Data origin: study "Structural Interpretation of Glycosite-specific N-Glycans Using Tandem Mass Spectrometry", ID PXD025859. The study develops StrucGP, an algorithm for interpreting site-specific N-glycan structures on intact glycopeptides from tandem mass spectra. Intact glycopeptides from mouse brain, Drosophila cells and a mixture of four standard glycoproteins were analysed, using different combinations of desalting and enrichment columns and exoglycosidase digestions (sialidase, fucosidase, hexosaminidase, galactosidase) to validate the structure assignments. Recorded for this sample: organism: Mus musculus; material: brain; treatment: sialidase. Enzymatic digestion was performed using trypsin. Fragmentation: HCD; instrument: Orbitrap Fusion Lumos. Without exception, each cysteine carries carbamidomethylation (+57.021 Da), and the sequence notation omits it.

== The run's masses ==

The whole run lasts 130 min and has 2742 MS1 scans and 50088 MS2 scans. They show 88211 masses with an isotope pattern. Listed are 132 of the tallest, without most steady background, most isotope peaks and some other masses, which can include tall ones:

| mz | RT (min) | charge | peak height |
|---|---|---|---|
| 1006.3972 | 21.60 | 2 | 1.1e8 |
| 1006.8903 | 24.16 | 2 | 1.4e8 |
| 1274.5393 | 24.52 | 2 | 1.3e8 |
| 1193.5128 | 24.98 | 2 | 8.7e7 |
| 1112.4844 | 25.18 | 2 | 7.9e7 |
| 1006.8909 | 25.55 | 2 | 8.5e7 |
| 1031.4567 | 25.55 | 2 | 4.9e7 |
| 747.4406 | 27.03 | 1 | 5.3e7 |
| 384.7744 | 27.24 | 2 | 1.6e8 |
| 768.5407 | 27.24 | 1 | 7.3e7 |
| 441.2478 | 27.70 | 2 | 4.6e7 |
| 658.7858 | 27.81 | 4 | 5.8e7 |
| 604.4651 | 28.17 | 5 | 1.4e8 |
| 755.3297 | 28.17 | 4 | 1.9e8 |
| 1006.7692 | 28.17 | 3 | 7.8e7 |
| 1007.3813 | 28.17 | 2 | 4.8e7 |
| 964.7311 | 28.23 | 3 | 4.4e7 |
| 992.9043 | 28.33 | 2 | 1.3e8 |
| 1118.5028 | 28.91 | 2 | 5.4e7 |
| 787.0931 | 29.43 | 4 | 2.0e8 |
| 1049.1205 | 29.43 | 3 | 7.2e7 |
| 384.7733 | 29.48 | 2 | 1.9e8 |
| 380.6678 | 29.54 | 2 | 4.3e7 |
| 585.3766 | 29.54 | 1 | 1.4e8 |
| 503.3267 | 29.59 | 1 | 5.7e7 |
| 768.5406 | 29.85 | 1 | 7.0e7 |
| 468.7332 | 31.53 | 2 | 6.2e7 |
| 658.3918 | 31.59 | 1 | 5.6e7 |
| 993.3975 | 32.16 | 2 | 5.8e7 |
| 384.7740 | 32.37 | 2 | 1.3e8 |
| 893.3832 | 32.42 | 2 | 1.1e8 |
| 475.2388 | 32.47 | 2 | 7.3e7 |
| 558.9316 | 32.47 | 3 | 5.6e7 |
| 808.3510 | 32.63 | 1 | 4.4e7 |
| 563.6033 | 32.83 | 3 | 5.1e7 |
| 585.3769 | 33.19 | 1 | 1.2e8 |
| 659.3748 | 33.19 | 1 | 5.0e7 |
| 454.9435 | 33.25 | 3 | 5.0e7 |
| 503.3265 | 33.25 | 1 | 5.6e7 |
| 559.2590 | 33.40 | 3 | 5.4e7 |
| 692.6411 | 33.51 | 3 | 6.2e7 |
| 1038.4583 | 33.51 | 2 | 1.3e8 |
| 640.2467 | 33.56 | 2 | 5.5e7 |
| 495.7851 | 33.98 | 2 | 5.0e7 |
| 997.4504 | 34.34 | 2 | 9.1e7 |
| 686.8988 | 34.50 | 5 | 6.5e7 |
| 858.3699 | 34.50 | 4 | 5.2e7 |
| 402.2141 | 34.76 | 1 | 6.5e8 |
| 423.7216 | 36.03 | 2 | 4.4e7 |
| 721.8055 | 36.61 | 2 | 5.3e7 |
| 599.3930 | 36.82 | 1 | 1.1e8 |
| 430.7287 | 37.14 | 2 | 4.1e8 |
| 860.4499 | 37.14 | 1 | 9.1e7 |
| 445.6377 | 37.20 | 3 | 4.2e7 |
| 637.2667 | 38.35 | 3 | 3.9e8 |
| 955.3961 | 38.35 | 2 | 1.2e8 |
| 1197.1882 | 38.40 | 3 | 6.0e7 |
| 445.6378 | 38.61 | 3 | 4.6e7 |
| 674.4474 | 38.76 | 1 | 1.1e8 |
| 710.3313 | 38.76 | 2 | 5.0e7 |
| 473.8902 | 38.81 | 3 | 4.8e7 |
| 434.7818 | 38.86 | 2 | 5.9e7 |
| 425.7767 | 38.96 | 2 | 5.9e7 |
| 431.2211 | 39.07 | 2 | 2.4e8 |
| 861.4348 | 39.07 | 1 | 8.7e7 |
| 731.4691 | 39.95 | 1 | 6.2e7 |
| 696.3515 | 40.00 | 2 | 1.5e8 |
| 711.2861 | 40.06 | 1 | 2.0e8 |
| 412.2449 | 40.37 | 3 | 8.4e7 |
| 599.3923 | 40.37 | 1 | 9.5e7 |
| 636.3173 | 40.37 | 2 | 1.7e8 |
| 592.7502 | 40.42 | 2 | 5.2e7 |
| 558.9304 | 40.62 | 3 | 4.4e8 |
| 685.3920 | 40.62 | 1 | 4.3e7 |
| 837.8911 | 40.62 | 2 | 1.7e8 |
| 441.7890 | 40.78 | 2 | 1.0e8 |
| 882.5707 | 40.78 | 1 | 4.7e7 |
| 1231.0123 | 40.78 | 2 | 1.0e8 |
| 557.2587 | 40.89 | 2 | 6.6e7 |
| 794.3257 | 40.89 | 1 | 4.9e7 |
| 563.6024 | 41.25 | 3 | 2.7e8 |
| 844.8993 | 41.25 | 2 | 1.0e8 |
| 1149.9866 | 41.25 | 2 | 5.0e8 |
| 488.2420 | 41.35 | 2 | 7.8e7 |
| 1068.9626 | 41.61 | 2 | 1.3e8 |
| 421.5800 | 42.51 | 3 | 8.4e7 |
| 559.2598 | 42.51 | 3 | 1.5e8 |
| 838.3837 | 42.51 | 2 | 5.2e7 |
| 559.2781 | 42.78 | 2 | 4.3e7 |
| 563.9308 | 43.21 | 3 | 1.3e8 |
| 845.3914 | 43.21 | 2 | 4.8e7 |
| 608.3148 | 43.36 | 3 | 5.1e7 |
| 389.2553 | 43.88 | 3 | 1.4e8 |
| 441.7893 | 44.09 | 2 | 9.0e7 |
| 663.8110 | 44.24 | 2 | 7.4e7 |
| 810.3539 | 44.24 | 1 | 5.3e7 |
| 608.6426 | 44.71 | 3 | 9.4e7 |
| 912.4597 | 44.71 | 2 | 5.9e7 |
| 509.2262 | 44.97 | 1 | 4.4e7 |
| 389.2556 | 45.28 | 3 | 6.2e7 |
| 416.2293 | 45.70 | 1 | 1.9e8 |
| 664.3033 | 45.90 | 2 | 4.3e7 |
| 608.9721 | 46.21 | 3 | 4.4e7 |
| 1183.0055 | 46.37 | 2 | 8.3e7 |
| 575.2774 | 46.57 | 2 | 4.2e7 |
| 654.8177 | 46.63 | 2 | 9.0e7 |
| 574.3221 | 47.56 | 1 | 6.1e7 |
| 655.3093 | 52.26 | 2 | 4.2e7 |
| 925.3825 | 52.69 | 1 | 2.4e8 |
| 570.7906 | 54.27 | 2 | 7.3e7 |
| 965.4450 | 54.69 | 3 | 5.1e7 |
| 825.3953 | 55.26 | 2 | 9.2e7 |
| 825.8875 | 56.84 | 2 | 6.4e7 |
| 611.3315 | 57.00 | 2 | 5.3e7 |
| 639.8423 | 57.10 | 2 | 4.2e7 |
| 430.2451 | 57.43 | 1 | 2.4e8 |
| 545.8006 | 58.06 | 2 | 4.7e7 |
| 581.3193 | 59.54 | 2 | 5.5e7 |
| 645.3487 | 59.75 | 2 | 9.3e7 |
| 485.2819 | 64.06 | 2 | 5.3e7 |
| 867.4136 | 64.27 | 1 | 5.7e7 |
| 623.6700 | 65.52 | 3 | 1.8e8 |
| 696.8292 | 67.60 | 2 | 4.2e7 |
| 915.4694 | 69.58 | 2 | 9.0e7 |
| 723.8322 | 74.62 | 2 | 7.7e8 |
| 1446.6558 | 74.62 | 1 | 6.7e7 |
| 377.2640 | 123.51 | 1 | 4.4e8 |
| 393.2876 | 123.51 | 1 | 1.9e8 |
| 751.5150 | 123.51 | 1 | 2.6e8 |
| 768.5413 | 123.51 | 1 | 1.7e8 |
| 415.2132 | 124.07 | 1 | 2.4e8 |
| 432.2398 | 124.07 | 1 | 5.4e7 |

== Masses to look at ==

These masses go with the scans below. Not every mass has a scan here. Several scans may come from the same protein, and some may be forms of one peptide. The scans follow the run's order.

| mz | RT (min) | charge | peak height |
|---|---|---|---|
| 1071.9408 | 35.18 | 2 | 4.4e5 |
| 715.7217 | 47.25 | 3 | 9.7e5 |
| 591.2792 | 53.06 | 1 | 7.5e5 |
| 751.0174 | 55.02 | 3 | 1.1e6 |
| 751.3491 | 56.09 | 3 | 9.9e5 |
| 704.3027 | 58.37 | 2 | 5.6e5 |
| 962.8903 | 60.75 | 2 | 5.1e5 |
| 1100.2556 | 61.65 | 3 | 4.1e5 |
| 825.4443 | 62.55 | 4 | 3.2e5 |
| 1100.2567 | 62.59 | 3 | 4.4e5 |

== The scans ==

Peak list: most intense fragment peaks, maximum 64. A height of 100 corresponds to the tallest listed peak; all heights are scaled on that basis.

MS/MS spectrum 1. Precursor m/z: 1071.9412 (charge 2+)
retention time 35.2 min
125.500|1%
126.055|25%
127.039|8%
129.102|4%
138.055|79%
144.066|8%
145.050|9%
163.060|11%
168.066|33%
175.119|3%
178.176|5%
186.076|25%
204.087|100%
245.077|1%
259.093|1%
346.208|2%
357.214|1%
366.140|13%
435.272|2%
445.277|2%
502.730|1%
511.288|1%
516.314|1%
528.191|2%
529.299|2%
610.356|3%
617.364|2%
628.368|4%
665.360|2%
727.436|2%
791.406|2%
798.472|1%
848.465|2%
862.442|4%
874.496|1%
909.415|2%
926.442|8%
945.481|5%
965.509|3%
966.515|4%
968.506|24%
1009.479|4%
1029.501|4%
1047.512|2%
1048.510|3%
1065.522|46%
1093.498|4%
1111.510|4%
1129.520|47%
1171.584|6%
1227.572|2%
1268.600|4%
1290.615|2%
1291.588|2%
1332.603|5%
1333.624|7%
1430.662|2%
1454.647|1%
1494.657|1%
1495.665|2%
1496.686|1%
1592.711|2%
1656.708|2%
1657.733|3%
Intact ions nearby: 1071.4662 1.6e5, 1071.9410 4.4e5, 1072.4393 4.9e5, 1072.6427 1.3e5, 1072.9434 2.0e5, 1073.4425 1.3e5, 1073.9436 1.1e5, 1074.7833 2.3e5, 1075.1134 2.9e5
Interpreted peaks: [(175.119, "y1 +R"), (435.272, "y3 +IF"), (665.360, "y5 +TE"), (138.055, "ox HexNAc fragment"), (144.066, "ox HexNAc fragment"), (168.066, "ox HexNAc-2H2O"), (186.076, "ox HexNAc-H2O"), (204.087, "ox HexNAc"), (366.140, "ox HexHexNAc"), (528.191, "ox Hex2HexNAc"), (926.442, "Y0"), (1129.520, "Y1"), (1332.603, "Y2"), (1494.657, "Y3"), (1656.708, "Y4"), (1495.665, "Y3+i")]
Proposed peptide: N(HexNAc2Hex5)M(ox)TEIFR
Chance of being right: 90%
Also possible: -
Source protein: Adhesion G protein-coupled receptor B1 (Adgrb1, Q3UHD1)

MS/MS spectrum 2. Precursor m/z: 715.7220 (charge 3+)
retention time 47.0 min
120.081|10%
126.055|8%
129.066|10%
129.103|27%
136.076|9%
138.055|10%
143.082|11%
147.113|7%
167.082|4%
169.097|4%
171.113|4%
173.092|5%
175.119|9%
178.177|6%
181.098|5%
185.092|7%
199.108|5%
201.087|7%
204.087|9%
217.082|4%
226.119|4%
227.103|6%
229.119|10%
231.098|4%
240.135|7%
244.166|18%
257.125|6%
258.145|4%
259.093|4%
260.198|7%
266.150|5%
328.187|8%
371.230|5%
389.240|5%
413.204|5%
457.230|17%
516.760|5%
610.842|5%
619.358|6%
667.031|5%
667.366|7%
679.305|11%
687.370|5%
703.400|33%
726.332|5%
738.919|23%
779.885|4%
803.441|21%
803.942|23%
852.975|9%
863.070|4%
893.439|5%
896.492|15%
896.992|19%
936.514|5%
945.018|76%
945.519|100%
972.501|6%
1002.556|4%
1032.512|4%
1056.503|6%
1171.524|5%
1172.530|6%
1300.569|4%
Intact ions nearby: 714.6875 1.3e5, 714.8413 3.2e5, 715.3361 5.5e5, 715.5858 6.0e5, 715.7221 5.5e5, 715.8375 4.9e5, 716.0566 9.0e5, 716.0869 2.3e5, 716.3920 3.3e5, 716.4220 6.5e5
Interpreted peaks: [(175.119, "y1 +R"), (619.358, "y11(2+)"), (703.400, "y13(2+) +PA"), (738.919, "y14(2+) +A"), (803.441, "y15(2+) +E"), (852.975, "y16(2+) +V"), (896.492, "y17(2+) +S"), (945.018, "y18(2+) +P"), (129.066, "b2 +GA"), (257.125, "b3 +Q"), (610.842, "y11-17(2+)"), (240.135, "internal APA"), (266.150, "internal PAP"), (413.204, "internal PSVE"), (803.942, "y15(2+)+i"), (896.992, "y17(2+)+i"), (945.519, "y18(2+)+i")]
Proposed peptide: GAQPSVEAPAPPRPTATQLTR
Chance of being right: 90%
Also possible: -
Source protein: Mitochondrial glutamate carrier 1 (Slc25a22, Q9D6M3)

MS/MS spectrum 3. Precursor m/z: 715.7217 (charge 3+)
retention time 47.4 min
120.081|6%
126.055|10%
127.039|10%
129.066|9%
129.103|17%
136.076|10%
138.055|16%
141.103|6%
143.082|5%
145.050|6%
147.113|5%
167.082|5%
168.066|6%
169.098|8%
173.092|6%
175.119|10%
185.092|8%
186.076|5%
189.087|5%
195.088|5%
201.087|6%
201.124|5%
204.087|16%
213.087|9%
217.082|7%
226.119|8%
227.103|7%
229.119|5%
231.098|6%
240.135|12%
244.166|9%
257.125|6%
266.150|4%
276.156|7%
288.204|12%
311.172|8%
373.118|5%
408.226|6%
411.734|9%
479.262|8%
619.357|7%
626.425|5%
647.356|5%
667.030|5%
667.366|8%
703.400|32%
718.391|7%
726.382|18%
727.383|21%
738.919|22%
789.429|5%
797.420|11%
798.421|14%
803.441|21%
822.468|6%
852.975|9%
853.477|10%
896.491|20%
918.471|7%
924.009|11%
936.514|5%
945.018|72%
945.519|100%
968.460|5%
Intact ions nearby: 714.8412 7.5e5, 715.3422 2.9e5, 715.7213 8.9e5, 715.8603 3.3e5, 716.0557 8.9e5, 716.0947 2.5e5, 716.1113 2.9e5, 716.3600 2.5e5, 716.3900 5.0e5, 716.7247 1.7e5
The same precursor as scan 2 and at about the same time. Recurring here: scan 2's y1, y11(2+), y13(2+), y14(2+), y15(2+), y16(2+), y17(2+) and y18(2+).
Interpreted peaks: [(175.119, "y1 +R"), (619.357, "y11(2+)"), (703.400, "y13(2+) +PA"), (738.919, "y14(2+) +A"), (803.441, "y15(2+) +E"), (852.975, "y16(2+) +V"), (896.491, "y17(2+) +S"), (945.018, "y18(2+) +P"), (129.066, "b2 +GA"), (257.125, "b3 +Q"), (240.135, "internal APA"), (266.150, "internal PAP"), (853.477, "y16(2+)+i"), (945.519, "y18(2+)+i")]
Proposed peptide: GAQPSVEAPAPPRPTATQLTR
Chance of being right: 90%
Also possible: -
Source protein: Mitochondrial glutamate carrier 1 (Slc25a22, Q9D6M3)

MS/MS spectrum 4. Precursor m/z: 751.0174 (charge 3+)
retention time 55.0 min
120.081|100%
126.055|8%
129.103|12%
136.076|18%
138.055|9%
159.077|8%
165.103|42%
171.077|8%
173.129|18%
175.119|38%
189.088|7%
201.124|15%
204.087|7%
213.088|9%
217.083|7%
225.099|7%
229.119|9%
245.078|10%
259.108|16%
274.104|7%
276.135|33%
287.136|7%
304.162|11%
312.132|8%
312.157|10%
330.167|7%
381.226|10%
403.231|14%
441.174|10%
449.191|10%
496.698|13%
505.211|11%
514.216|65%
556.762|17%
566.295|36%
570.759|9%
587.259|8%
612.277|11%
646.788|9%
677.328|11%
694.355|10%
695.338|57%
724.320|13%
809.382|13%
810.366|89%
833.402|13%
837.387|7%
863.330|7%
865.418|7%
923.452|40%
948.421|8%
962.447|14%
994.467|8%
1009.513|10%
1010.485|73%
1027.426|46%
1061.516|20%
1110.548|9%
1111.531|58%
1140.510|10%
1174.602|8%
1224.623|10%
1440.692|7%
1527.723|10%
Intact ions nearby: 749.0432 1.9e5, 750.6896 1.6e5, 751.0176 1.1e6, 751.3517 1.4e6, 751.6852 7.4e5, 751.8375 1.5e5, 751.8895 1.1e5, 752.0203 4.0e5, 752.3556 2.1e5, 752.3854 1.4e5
Interpreted peaks: [(175.119, "y1 +R"), (304.162, "y2 +E"), (403.231, "y3 +V"), (566.295, "y4 +Y"), (695.338, "y5 +Q(deam)"), (810.366, "y6 +D"), (923.452, "y7 +L"), (1010.485, "y8 +S"), (1111.531, "y9 +T"), (1224.623, "y10 +I"), (1440.692, "y12 +TD"), (1527.723, "y13 +S"), (276.135, "b2 +FQ"), (587.259, "b5 +SSH"), (724.320, "b6 +H"), (1027.426, "b9 +STD"), (514.216, "b9(2+)"), (1140.510, "b10 +I"), (570.759, "b10(2+)"), (287.136, "y2-17"), (677.328, "y5-18"), (259.108, "b2-17"), (505.211, "b9-18(2+)"), (612.277, "b11-18(2+)"), (171.077, "internal ST-18"), (173.129, "internal SL-28"), (189.088, "internal ST"), (201.124, "internal SL"), (217.083, "internal TD"), (225.099, "internal SH"), (229.119, "internal DI"), (245.078, "internal DQ(deam)"), (312.132, "internal SSH"), (312.157, "internal TDI-18"), (330.167, "internal TDI"), (441.174, "internal HSTD"), (449.191, "internal SSHH"), (120.081, "imm. F"), (136.076, "imm. Y")]
Proposed peptide: FQSSHHSTDITSLDQ(deam)YVER
Chance of being right: 98%
Also possible: -
Source protein: Endoplasmin (Hsp90b1, P08113)

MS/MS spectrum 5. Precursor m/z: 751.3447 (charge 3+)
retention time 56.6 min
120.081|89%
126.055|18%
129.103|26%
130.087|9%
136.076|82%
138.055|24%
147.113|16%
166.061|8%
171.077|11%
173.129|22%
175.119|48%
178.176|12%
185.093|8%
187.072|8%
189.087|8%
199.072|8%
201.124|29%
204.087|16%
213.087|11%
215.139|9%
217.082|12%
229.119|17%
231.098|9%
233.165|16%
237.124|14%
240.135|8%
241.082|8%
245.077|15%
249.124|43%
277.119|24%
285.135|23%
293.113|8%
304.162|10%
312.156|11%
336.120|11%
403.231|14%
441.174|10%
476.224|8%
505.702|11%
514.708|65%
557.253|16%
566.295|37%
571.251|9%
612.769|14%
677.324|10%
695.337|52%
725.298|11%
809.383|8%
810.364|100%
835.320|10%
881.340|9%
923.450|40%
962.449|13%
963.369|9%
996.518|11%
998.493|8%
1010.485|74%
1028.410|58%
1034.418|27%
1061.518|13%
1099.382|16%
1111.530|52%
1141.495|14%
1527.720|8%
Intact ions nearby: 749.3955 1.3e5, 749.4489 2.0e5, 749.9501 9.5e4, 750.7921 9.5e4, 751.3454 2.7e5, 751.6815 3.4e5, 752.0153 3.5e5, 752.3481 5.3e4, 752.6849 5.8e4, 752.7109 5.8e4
Compared with scan 4, the neutral mass is about 0.98 Da heavier. Shared peaks include that scan's y3, y4, y5, y6, y7, y8, y9 and y13. Shifted by that mass, divided by the ion's charge: that scan's b2 to 277.119, b6 to 725.298, b9 to 1028.410, b9(2+) to 514.708, b10 to 1141.495.
Interpreted peaks: [(175.119, "y1 +R"), (304.162, "y2 +E"), (403.231, "y3 +V"), (566.295, "y4 +Y"), (695.337, "y5 +Q(deam)"), (810.364, "y6 +D"), (923.450, "y7 +L"), (1010.485, "y8 +S"), (1111.530, "y9 +T"), (1527.720, "y13"), (277.119, "b2 +FQ(deam)"), (725.298, "b6"), (1028.410, "b9 +STD"), (514.708, "b9(2+)"), (1141.495, "b10 +I"), (571.251, "b10(2+)"), (677.324, "y5-18"), (505.702, "b9-18(2+)"), (612.769, "b11-18(2+)"), (249.124, "a2"), (171.077, "internal ST-18"), (173.129, "internal SL-28"), (189.087, "internal ST"), (199.072, "internal Q(deam)S-18"), (201.124, "internal SL"), (215.139, "internal IT"), (217.082, "internal Q(deam)S"), (229.119, "internal DI"), (245.077, "internal DQ(deam)"), (293.113, "internal Q(deam)Y"), (441.174, "internal Q(deam)SSH"), (120.081, "imm. F"), (136.076, "imm. Y")]
Proposed peptide: FQ(deam)SSHHSTDITSLDQ(deam)YVER
Chance of being right: 98%
Also possible: -
Source protein: Endoplasmin (Hsp90b1, P08113)

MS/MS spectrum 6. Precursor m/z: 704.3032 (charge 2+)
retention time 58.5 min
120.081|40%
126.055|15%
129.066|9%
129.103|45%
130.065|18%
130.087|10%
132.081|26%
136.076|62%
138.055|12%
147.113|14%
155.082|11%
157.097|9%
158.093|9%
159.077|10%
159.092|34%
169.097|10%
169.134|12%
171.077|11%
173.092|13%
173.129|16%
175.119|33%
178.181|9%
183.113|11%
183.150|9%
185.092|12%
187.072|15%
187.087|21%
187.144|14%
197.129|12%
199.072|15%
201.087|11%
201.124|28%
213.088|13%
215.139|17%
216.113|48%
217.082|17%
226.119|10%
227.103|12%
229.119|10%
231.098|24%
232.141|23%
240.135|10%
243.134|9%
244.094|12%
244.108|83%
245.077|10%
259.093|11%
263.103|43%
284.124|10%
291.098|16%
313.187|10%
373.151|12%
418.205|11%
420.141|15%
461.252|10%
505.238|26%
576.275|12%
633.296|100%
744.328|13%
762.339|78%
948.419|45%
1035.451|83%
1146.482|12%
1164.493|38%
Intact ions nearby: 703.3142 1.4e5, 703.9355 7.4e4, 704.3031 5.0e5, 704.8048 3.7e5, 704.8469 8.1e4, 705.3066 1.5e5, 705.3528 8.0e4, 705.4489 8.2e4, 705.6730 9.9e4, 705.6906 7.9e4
Interpreted peaks: [(175.119, "y1 +R"), (232.141, "y2 +G"), (418.205, "y4 +GE"), (505.238, "y5 +S"), (576.275, "y6 +A"), (633.296, "y7 +G"), (762.339, "y8 +E"), (948.419, "y9 +W"), (1035.451, "y10 +S"), (1164.493, "y11 +E"), (244.108, "b2 +GW"), (373.151, "b3 +E"), (158.093, "y1-17"), (744.328, "y8-18"), (1146.482, "y11-18"), (216.113, "a2"), (129.066, "internal GA"), (159.077, "internal AS"), (187.072, "internal EG"), (199.072, "internal ES-18"), (217.082, "internal ES"), (244.094, "internal GEG"), (159.092, "imm. W")]
Proposed peptide: GWESWEGASGEGR
Chance of being right: 99%
Also possible: -
Source protein: ADP-ribosylation factor GTPase-activating protein 1 (Arfgap1, Q9EPJ9)

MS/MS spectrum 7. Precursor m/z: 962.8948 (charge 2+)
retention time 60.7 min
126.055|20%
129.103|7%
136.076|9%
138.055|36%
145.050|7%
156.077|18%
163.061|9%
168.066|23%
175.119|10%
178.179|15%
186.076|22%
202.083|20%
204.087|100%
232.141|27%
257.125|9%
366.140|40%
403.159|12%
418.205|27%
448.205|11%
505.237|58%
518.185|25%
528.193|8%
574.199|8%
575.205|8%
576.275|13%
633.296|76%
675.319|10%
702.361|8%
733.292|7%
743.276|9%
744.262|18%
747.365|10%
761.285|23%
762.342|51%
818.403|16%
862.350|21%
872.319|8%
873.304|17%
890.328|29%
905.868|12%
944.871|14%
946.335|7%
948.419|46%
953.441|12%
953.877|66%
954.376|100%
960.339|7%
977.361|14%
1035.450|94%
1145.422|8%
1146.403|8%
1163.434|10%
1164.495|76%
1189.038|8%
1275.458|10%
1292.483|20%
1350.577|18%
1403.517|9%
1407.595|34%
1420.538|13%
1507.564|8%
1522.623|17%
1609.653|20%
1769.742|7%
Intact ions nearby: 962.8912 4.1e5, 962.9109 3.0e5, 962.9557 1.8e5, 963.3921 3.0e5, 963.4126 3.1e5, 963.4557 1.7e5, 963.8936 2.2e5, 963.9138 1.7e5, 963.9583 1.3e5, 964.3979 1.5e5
Against scan 6, this peptide measures about 517.18 Da heavier. The peaks in common include that scan's y4, y5, y6, y7, y8, y9, y10 and y11. Shifted by that mass: scan 6's b2 to 761.285 (b7 here), b3 to 890.328 (b8 here).
Interpreted peaks: [(175.119, "y1 +R"), (232.141, "y2 +G"), (418.205, "y4 +GE"), (505.237, "y5 +S"), (576.275, "y6 +A"), (633.296, "y7 +G"), (762.342, "y8 +E"), (948.419, "y9 +W"), (1035.450, "y10 +S"), (1164.495, "y11 +E"), (1350.577, "y12 +W"), (1407.595, "y13 +G"), (1522.623, "y14 +D"), (1609.653, "y15 +S"), (862.350, "y16(2+) +N"), (905.868, "y17(2+) +S"), (202.083, "b2 +NS"), (403.159, "b4 +NS"), (518.185, "b5 +D"), (575.205, "b6 +G"), (761.285, "b7 +W"), (890.328, "b8 +E"), (977.361, "b9 +S"), (1163.434, "b10 +W"), (1292.483, "b11 +E"), (1420.538, "b13 +GA"), (1507.564, "b14 +S"), (743.276, "b7-18"), (744.262, "b7-17"), (872.319, "b8-18"), (873.304, "b8-17"), (960.339, "b9-17"), (1145.422, "b10-18"), (1275.458, "b11-17"), (1403.517, "b13-17"), (733.292, "a7"), (953.877, "precursor-18(2+)"), (954.376, "precursor-17(2+)")]
Proposed peptide: NSNSDGWESWEGASGEGR
Chance of being right: 99%
Also possible: -
Source protein: ADP-ribosylation factor GTPase-activating protein 1 (Arfgap1, Q9EPJ9)

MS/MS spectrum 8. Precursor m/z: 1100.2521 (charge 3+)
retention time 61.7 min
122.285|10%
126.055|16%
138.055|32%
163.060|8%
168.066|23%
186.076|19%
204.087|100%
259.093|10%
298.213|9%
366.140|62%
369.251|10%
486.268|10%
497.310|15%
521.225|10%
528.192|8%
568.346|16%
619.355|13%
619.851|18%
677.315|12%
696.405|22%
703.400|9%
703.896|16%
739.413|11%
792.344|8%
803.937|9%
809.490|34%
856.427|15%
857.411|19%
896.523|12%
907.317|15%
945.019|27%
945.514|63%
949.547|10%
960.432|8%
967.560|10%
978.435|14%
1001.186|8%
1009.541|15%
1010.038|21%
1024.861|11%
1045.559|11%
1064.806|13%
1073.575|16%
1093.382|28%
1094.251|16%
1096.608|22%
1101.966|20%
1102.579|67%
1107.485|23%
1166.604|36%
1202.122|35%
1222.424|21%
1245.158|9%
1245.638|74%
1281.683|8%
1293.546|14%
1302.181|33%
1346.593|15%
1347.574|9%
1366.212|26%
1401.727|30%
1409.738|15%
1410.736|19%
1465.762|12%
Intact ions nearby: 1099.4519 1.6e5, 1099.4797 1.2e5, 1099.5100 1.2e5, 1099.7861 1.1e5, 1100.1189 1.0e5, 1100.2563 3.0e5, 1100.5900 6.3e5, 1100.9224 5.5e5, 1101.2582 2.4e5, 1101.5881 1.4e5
Interpreted peaks: [(619.851, "y11(2+)"), (703.896, "y13(2+) +PA"), (739.413, "y14(2+) +A"), (803.937, "y15(2+) +E"), (945.514, "y18(2+) +PSV"), (1010.038, "y19(2+) +Q(deam)"), (1045.559, "y20(2+) +A"), (1102.579, "y22(2+) +GG"), (1166.604, "y23(2+) +Q"), (1202.122, "y24(2+) +A"), (1245.638, "y25(2+) +S"), (1302.181, "y26(2+) +L"), (1366.212, "y27(2+) +Q"), (1401.727, "y28(2+) +A"), (1465.762, "y29(2+) +Q"), (1001.186, "y30(3+) +A"), (1024.861, "y31(3+) +A"), (298.213, "b3 +ILA"), (369.251, "b4 +A"), (497.310, "b5 +Q"), (568.346, "b6 +A"), (696.405, "b7 +Q"), (809.490, "b8 +L"), (896.523, "b9 +S"), (967.560, "b10 +A"), (1409.738, "b15"), (949.547, "b10-18"), (1094.251, "precursor-18(3+)"), (1410.736, "b15+i")]
Proposed peptide: ILAAQAQLSAQGGAQ(deam)PSVEAPAPPRPTATQ(deam)LTR
Chance of being right: 60%
Also possible: ILAAQAQLSAQ(deam)GGAQPSVEAPAPPRPTATQ(deam)LTR, 20%; something else, 20%
Source protein: Mitochondrial glutamate carrier 1 (Slc25a22, Q9D6M3), if the peptide is right

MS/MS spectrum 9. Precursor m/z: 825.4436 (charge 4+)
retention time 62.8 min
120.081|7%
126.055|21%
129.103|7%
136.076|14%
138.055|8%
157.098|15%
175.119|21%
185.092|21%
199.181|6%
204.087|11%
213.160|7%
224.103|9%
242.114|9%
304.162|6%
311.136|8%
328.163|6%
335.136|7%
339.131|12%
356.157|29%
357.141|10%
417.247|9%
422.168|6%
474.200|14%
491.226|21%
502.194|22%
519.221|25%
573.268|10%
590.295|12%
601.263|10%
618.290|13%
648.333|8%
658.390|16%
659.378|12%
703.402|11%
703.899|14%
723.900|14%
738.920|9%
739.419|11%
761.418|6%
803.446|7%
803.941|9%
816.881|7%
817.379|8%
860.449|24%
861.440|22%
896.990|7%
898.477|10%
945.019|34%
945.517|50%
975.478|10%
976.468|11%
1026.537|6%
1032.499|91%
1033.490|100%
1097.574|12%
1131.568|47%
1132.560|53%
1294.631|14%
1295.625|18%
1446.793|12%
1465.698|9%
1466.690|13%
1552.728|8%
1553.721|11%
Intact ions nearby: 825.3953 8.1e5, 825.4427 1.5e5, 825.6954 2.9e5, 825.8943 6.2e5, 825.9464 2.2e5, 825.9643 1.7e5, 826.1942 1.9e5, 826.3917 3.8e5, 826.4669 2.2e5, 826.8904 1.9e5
Interpreted peaks: [(175.119, "y1 +R"), (703.899, "y13(2+)"), (739.419, "y14(2+) +A"), (803.941, "y15(2+) +E"), (896.990, "y17(2+) +SV"), (945.517, "y18(2+) +P"), (199.181, "a2")]
Proposed peptide: ILAAQ(deam)AQLSAQGGAQPSVEAPAPPRPTATQ(deam)LTR
Chance of being right: 15%
Also possible: ILAAQAQ(deam)LSAQGGAQPSVEAPAPPRPTATQ(deam)LTR, 15%; ILAAQAQLSAQ(deam)GGAQPSVEAPAPPRPTATQ(deam)LTR, 10%; ILAAQAQLSAQGGAQ(deam)PSVEAPAPPRPTATQ(deam)LTR, 10%; something else, 50%
Source protein: Mitochondrial glutamate carrier 1 (Slc25a22, Q9D6M3), if the peptide is right

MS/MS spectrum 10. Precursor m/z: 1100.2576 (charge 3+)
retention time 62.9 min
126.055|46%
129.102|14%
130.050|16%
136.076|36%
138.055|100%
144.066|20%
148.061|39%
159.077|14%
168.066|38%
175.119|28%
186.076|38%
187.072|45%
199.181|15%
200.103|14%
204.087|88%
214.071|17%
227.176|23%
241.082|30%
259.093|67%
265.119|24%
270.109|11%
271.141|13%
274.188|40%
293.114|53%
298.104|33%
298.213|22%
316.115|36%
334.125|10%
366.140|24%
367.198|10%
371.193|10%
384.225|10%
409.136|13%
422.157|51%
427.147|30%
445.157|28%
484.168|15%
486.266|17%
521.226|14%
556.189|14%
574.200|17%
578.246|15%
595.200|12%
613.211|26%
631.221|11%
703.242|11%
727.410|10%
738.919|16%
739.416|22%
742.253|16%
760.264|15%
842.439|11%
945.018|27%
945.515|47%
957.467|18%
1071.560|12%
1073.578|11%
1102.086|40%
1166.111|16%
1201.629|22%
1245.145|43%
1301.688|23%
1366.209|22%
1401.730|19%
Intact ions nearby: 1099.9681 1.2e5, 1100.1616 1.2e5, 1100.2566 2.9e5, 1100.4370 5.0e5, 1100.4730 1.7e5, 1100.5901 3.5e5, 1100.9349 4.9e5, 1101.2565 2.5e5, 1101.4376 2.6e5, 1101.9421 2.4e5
Interpreted peaks: [(175.119, "y1 +R"), (739.416, "y14(2+)"), (945.515, "y18(2+)"), (1073.578, "y21(2+) +GAQ"), (1102.086, "y22(2+) +G"), (1166.111, "y23(2+) +Q"), (1201.629, "y24(2+) +A"), (1245.145, "y25(2+) +S"), (1301.688, "y26(2+) +L"), (1366.209, "y27(2+) +Q(deam)"), (1401.730, "y28(2+) +A"), (227.176, "b2 +IL"), (298.213, "b3 +A"), (199.181, "a2"), (271.141, "internal AAQ"), (371.193, "internal PTAT"), (384.225, "internal LAAQ")]
Proposed peptide: ILAAQAQ(deam)LSAQGGAQPSVEAPAPPRPTATQ(deam)LTR
Chance of being right: 50%
Also possible: ILAAQAQ(deam)LSAQGGAQ(deam)PSVEAPAPPRPTATQLTR, 35%
Source protein: Mitochondrial glutamate carrier 1 (Slc25a22, Q9D6M3)

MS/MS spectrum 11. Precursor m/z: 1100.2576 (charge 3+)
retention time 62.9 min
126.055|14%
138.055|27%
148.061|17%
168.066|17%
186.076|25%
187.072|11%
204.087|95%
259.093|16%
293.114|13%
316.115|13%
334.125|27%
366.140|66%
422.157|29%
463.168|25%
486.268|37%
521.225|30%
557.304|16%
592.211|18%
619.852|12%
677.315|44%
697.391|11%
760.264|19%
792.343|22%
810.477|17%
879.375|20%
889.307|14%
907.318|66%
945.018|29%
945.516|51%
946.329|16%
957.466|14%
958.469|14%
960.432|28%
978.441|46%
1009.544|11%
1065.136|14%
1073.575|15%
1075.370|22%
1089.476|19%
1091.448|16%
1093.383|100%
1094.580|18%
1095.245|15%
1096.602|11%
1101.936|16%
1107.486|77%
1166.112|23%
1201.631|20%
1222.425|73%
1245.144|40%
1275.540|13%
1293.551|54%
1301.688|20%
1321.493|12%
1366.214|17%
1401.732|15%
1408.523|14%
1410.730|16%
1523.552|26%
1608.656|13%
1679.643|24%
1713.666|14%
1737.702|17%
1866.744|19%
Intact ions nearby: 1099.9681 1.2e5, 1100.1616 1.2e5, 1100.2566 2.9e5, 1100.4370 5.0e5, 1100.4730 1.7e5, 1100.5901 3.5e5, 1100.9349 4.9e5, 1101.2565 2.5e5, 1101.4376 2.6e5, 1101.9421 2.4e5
Interpreted peaks: [(619.852, "y11(2+)"), (945.516, "y18(2+)"), (1009.544, "y19(2+) +Q"), (1073.575, "y21(2+) +GA"), (1166.112, "y23(2+) +QG"), (1201.631, "y24(2+) +A"), (1245.144, "y25(2+) +S"), (1301.688, "y26(2+) +L"), (1366.214, "y27(2+) +Q(deam)"), (1401.732, "y28(2+) +A"), (697.391, "b7"), (810.477, "b8 +L"), (1096.602, "b11 +SAQ"), (1094.580, "precursor-17(3+)")]
Proposed peptide: ILAAQAQ(deam)LSAQGGAQPSVEAPAPPRPTATQ(deam)LTR
Chance of being right: 85%
Also possible: something else, 15%
Source protein: Mitochondrial glutamate carrier 1 (Slc25a22, Q9D6M3)

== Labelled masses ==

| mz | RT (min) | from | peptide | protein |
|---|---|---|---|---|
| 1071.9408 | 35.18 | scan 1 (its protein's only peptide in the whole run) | N(HexNAc2Hex5)M(ox)TEIFR | Adgrb1 (rests on one peptide) |
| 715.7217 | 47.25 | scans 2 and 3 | GAQPSVEAPAPPRPTATQLTR | Slc25a22 |
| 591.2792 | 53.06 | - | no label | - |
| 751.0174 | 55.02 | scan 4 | FQSSHHSTDITSLDQ(deam)YVER | Hsp90b1 |
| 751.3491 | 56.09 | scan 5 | FQ(deam)SSHHSTDITSLDQ(deam)YVER | Hsp90b1 |
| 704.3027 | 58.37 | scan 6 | GWESWEGASGEGR | Arfgap1 |
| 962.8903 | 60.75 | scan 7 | NSNSDGWESWEGASGEGR | Arfgap1 |
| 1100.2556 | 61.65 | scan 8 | ILAAQAQLSAQGGAQ(deam)PSVEAPAPPRPTATQ(deam)LTR (uncertain) | Slc25a22, if the peptide is right |
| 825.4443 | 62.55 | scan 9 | ILAAQ(deam)AQLSAQGGAQPSVEAPAPPRPTATQ(deam)LTR (only a guess) | Slc25a22, if the peptide is right |
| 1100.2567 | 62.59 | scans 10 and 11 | ILAAQAQ(deam)LSAQGGAQPSVEAPAPPRPTATQ(deam)LTR | Slc25a22 |

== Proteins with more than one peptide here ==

- Scans 2, 3, 10 and 11: 2 peptides of Mitochondrial glutamate carrier 1 (Slc25a22, Q9D6M3). These scans cover residues 143-175 of its 323 residues. Scans 8 and 9 may belong here too.
- Scans 6 and 7: 2 peptides of ADP-ribosylation factor GTPase-activating protein 1 (Arfgap1, Q9EPJ9). These scans cover residues 376-393 of its 414 residues.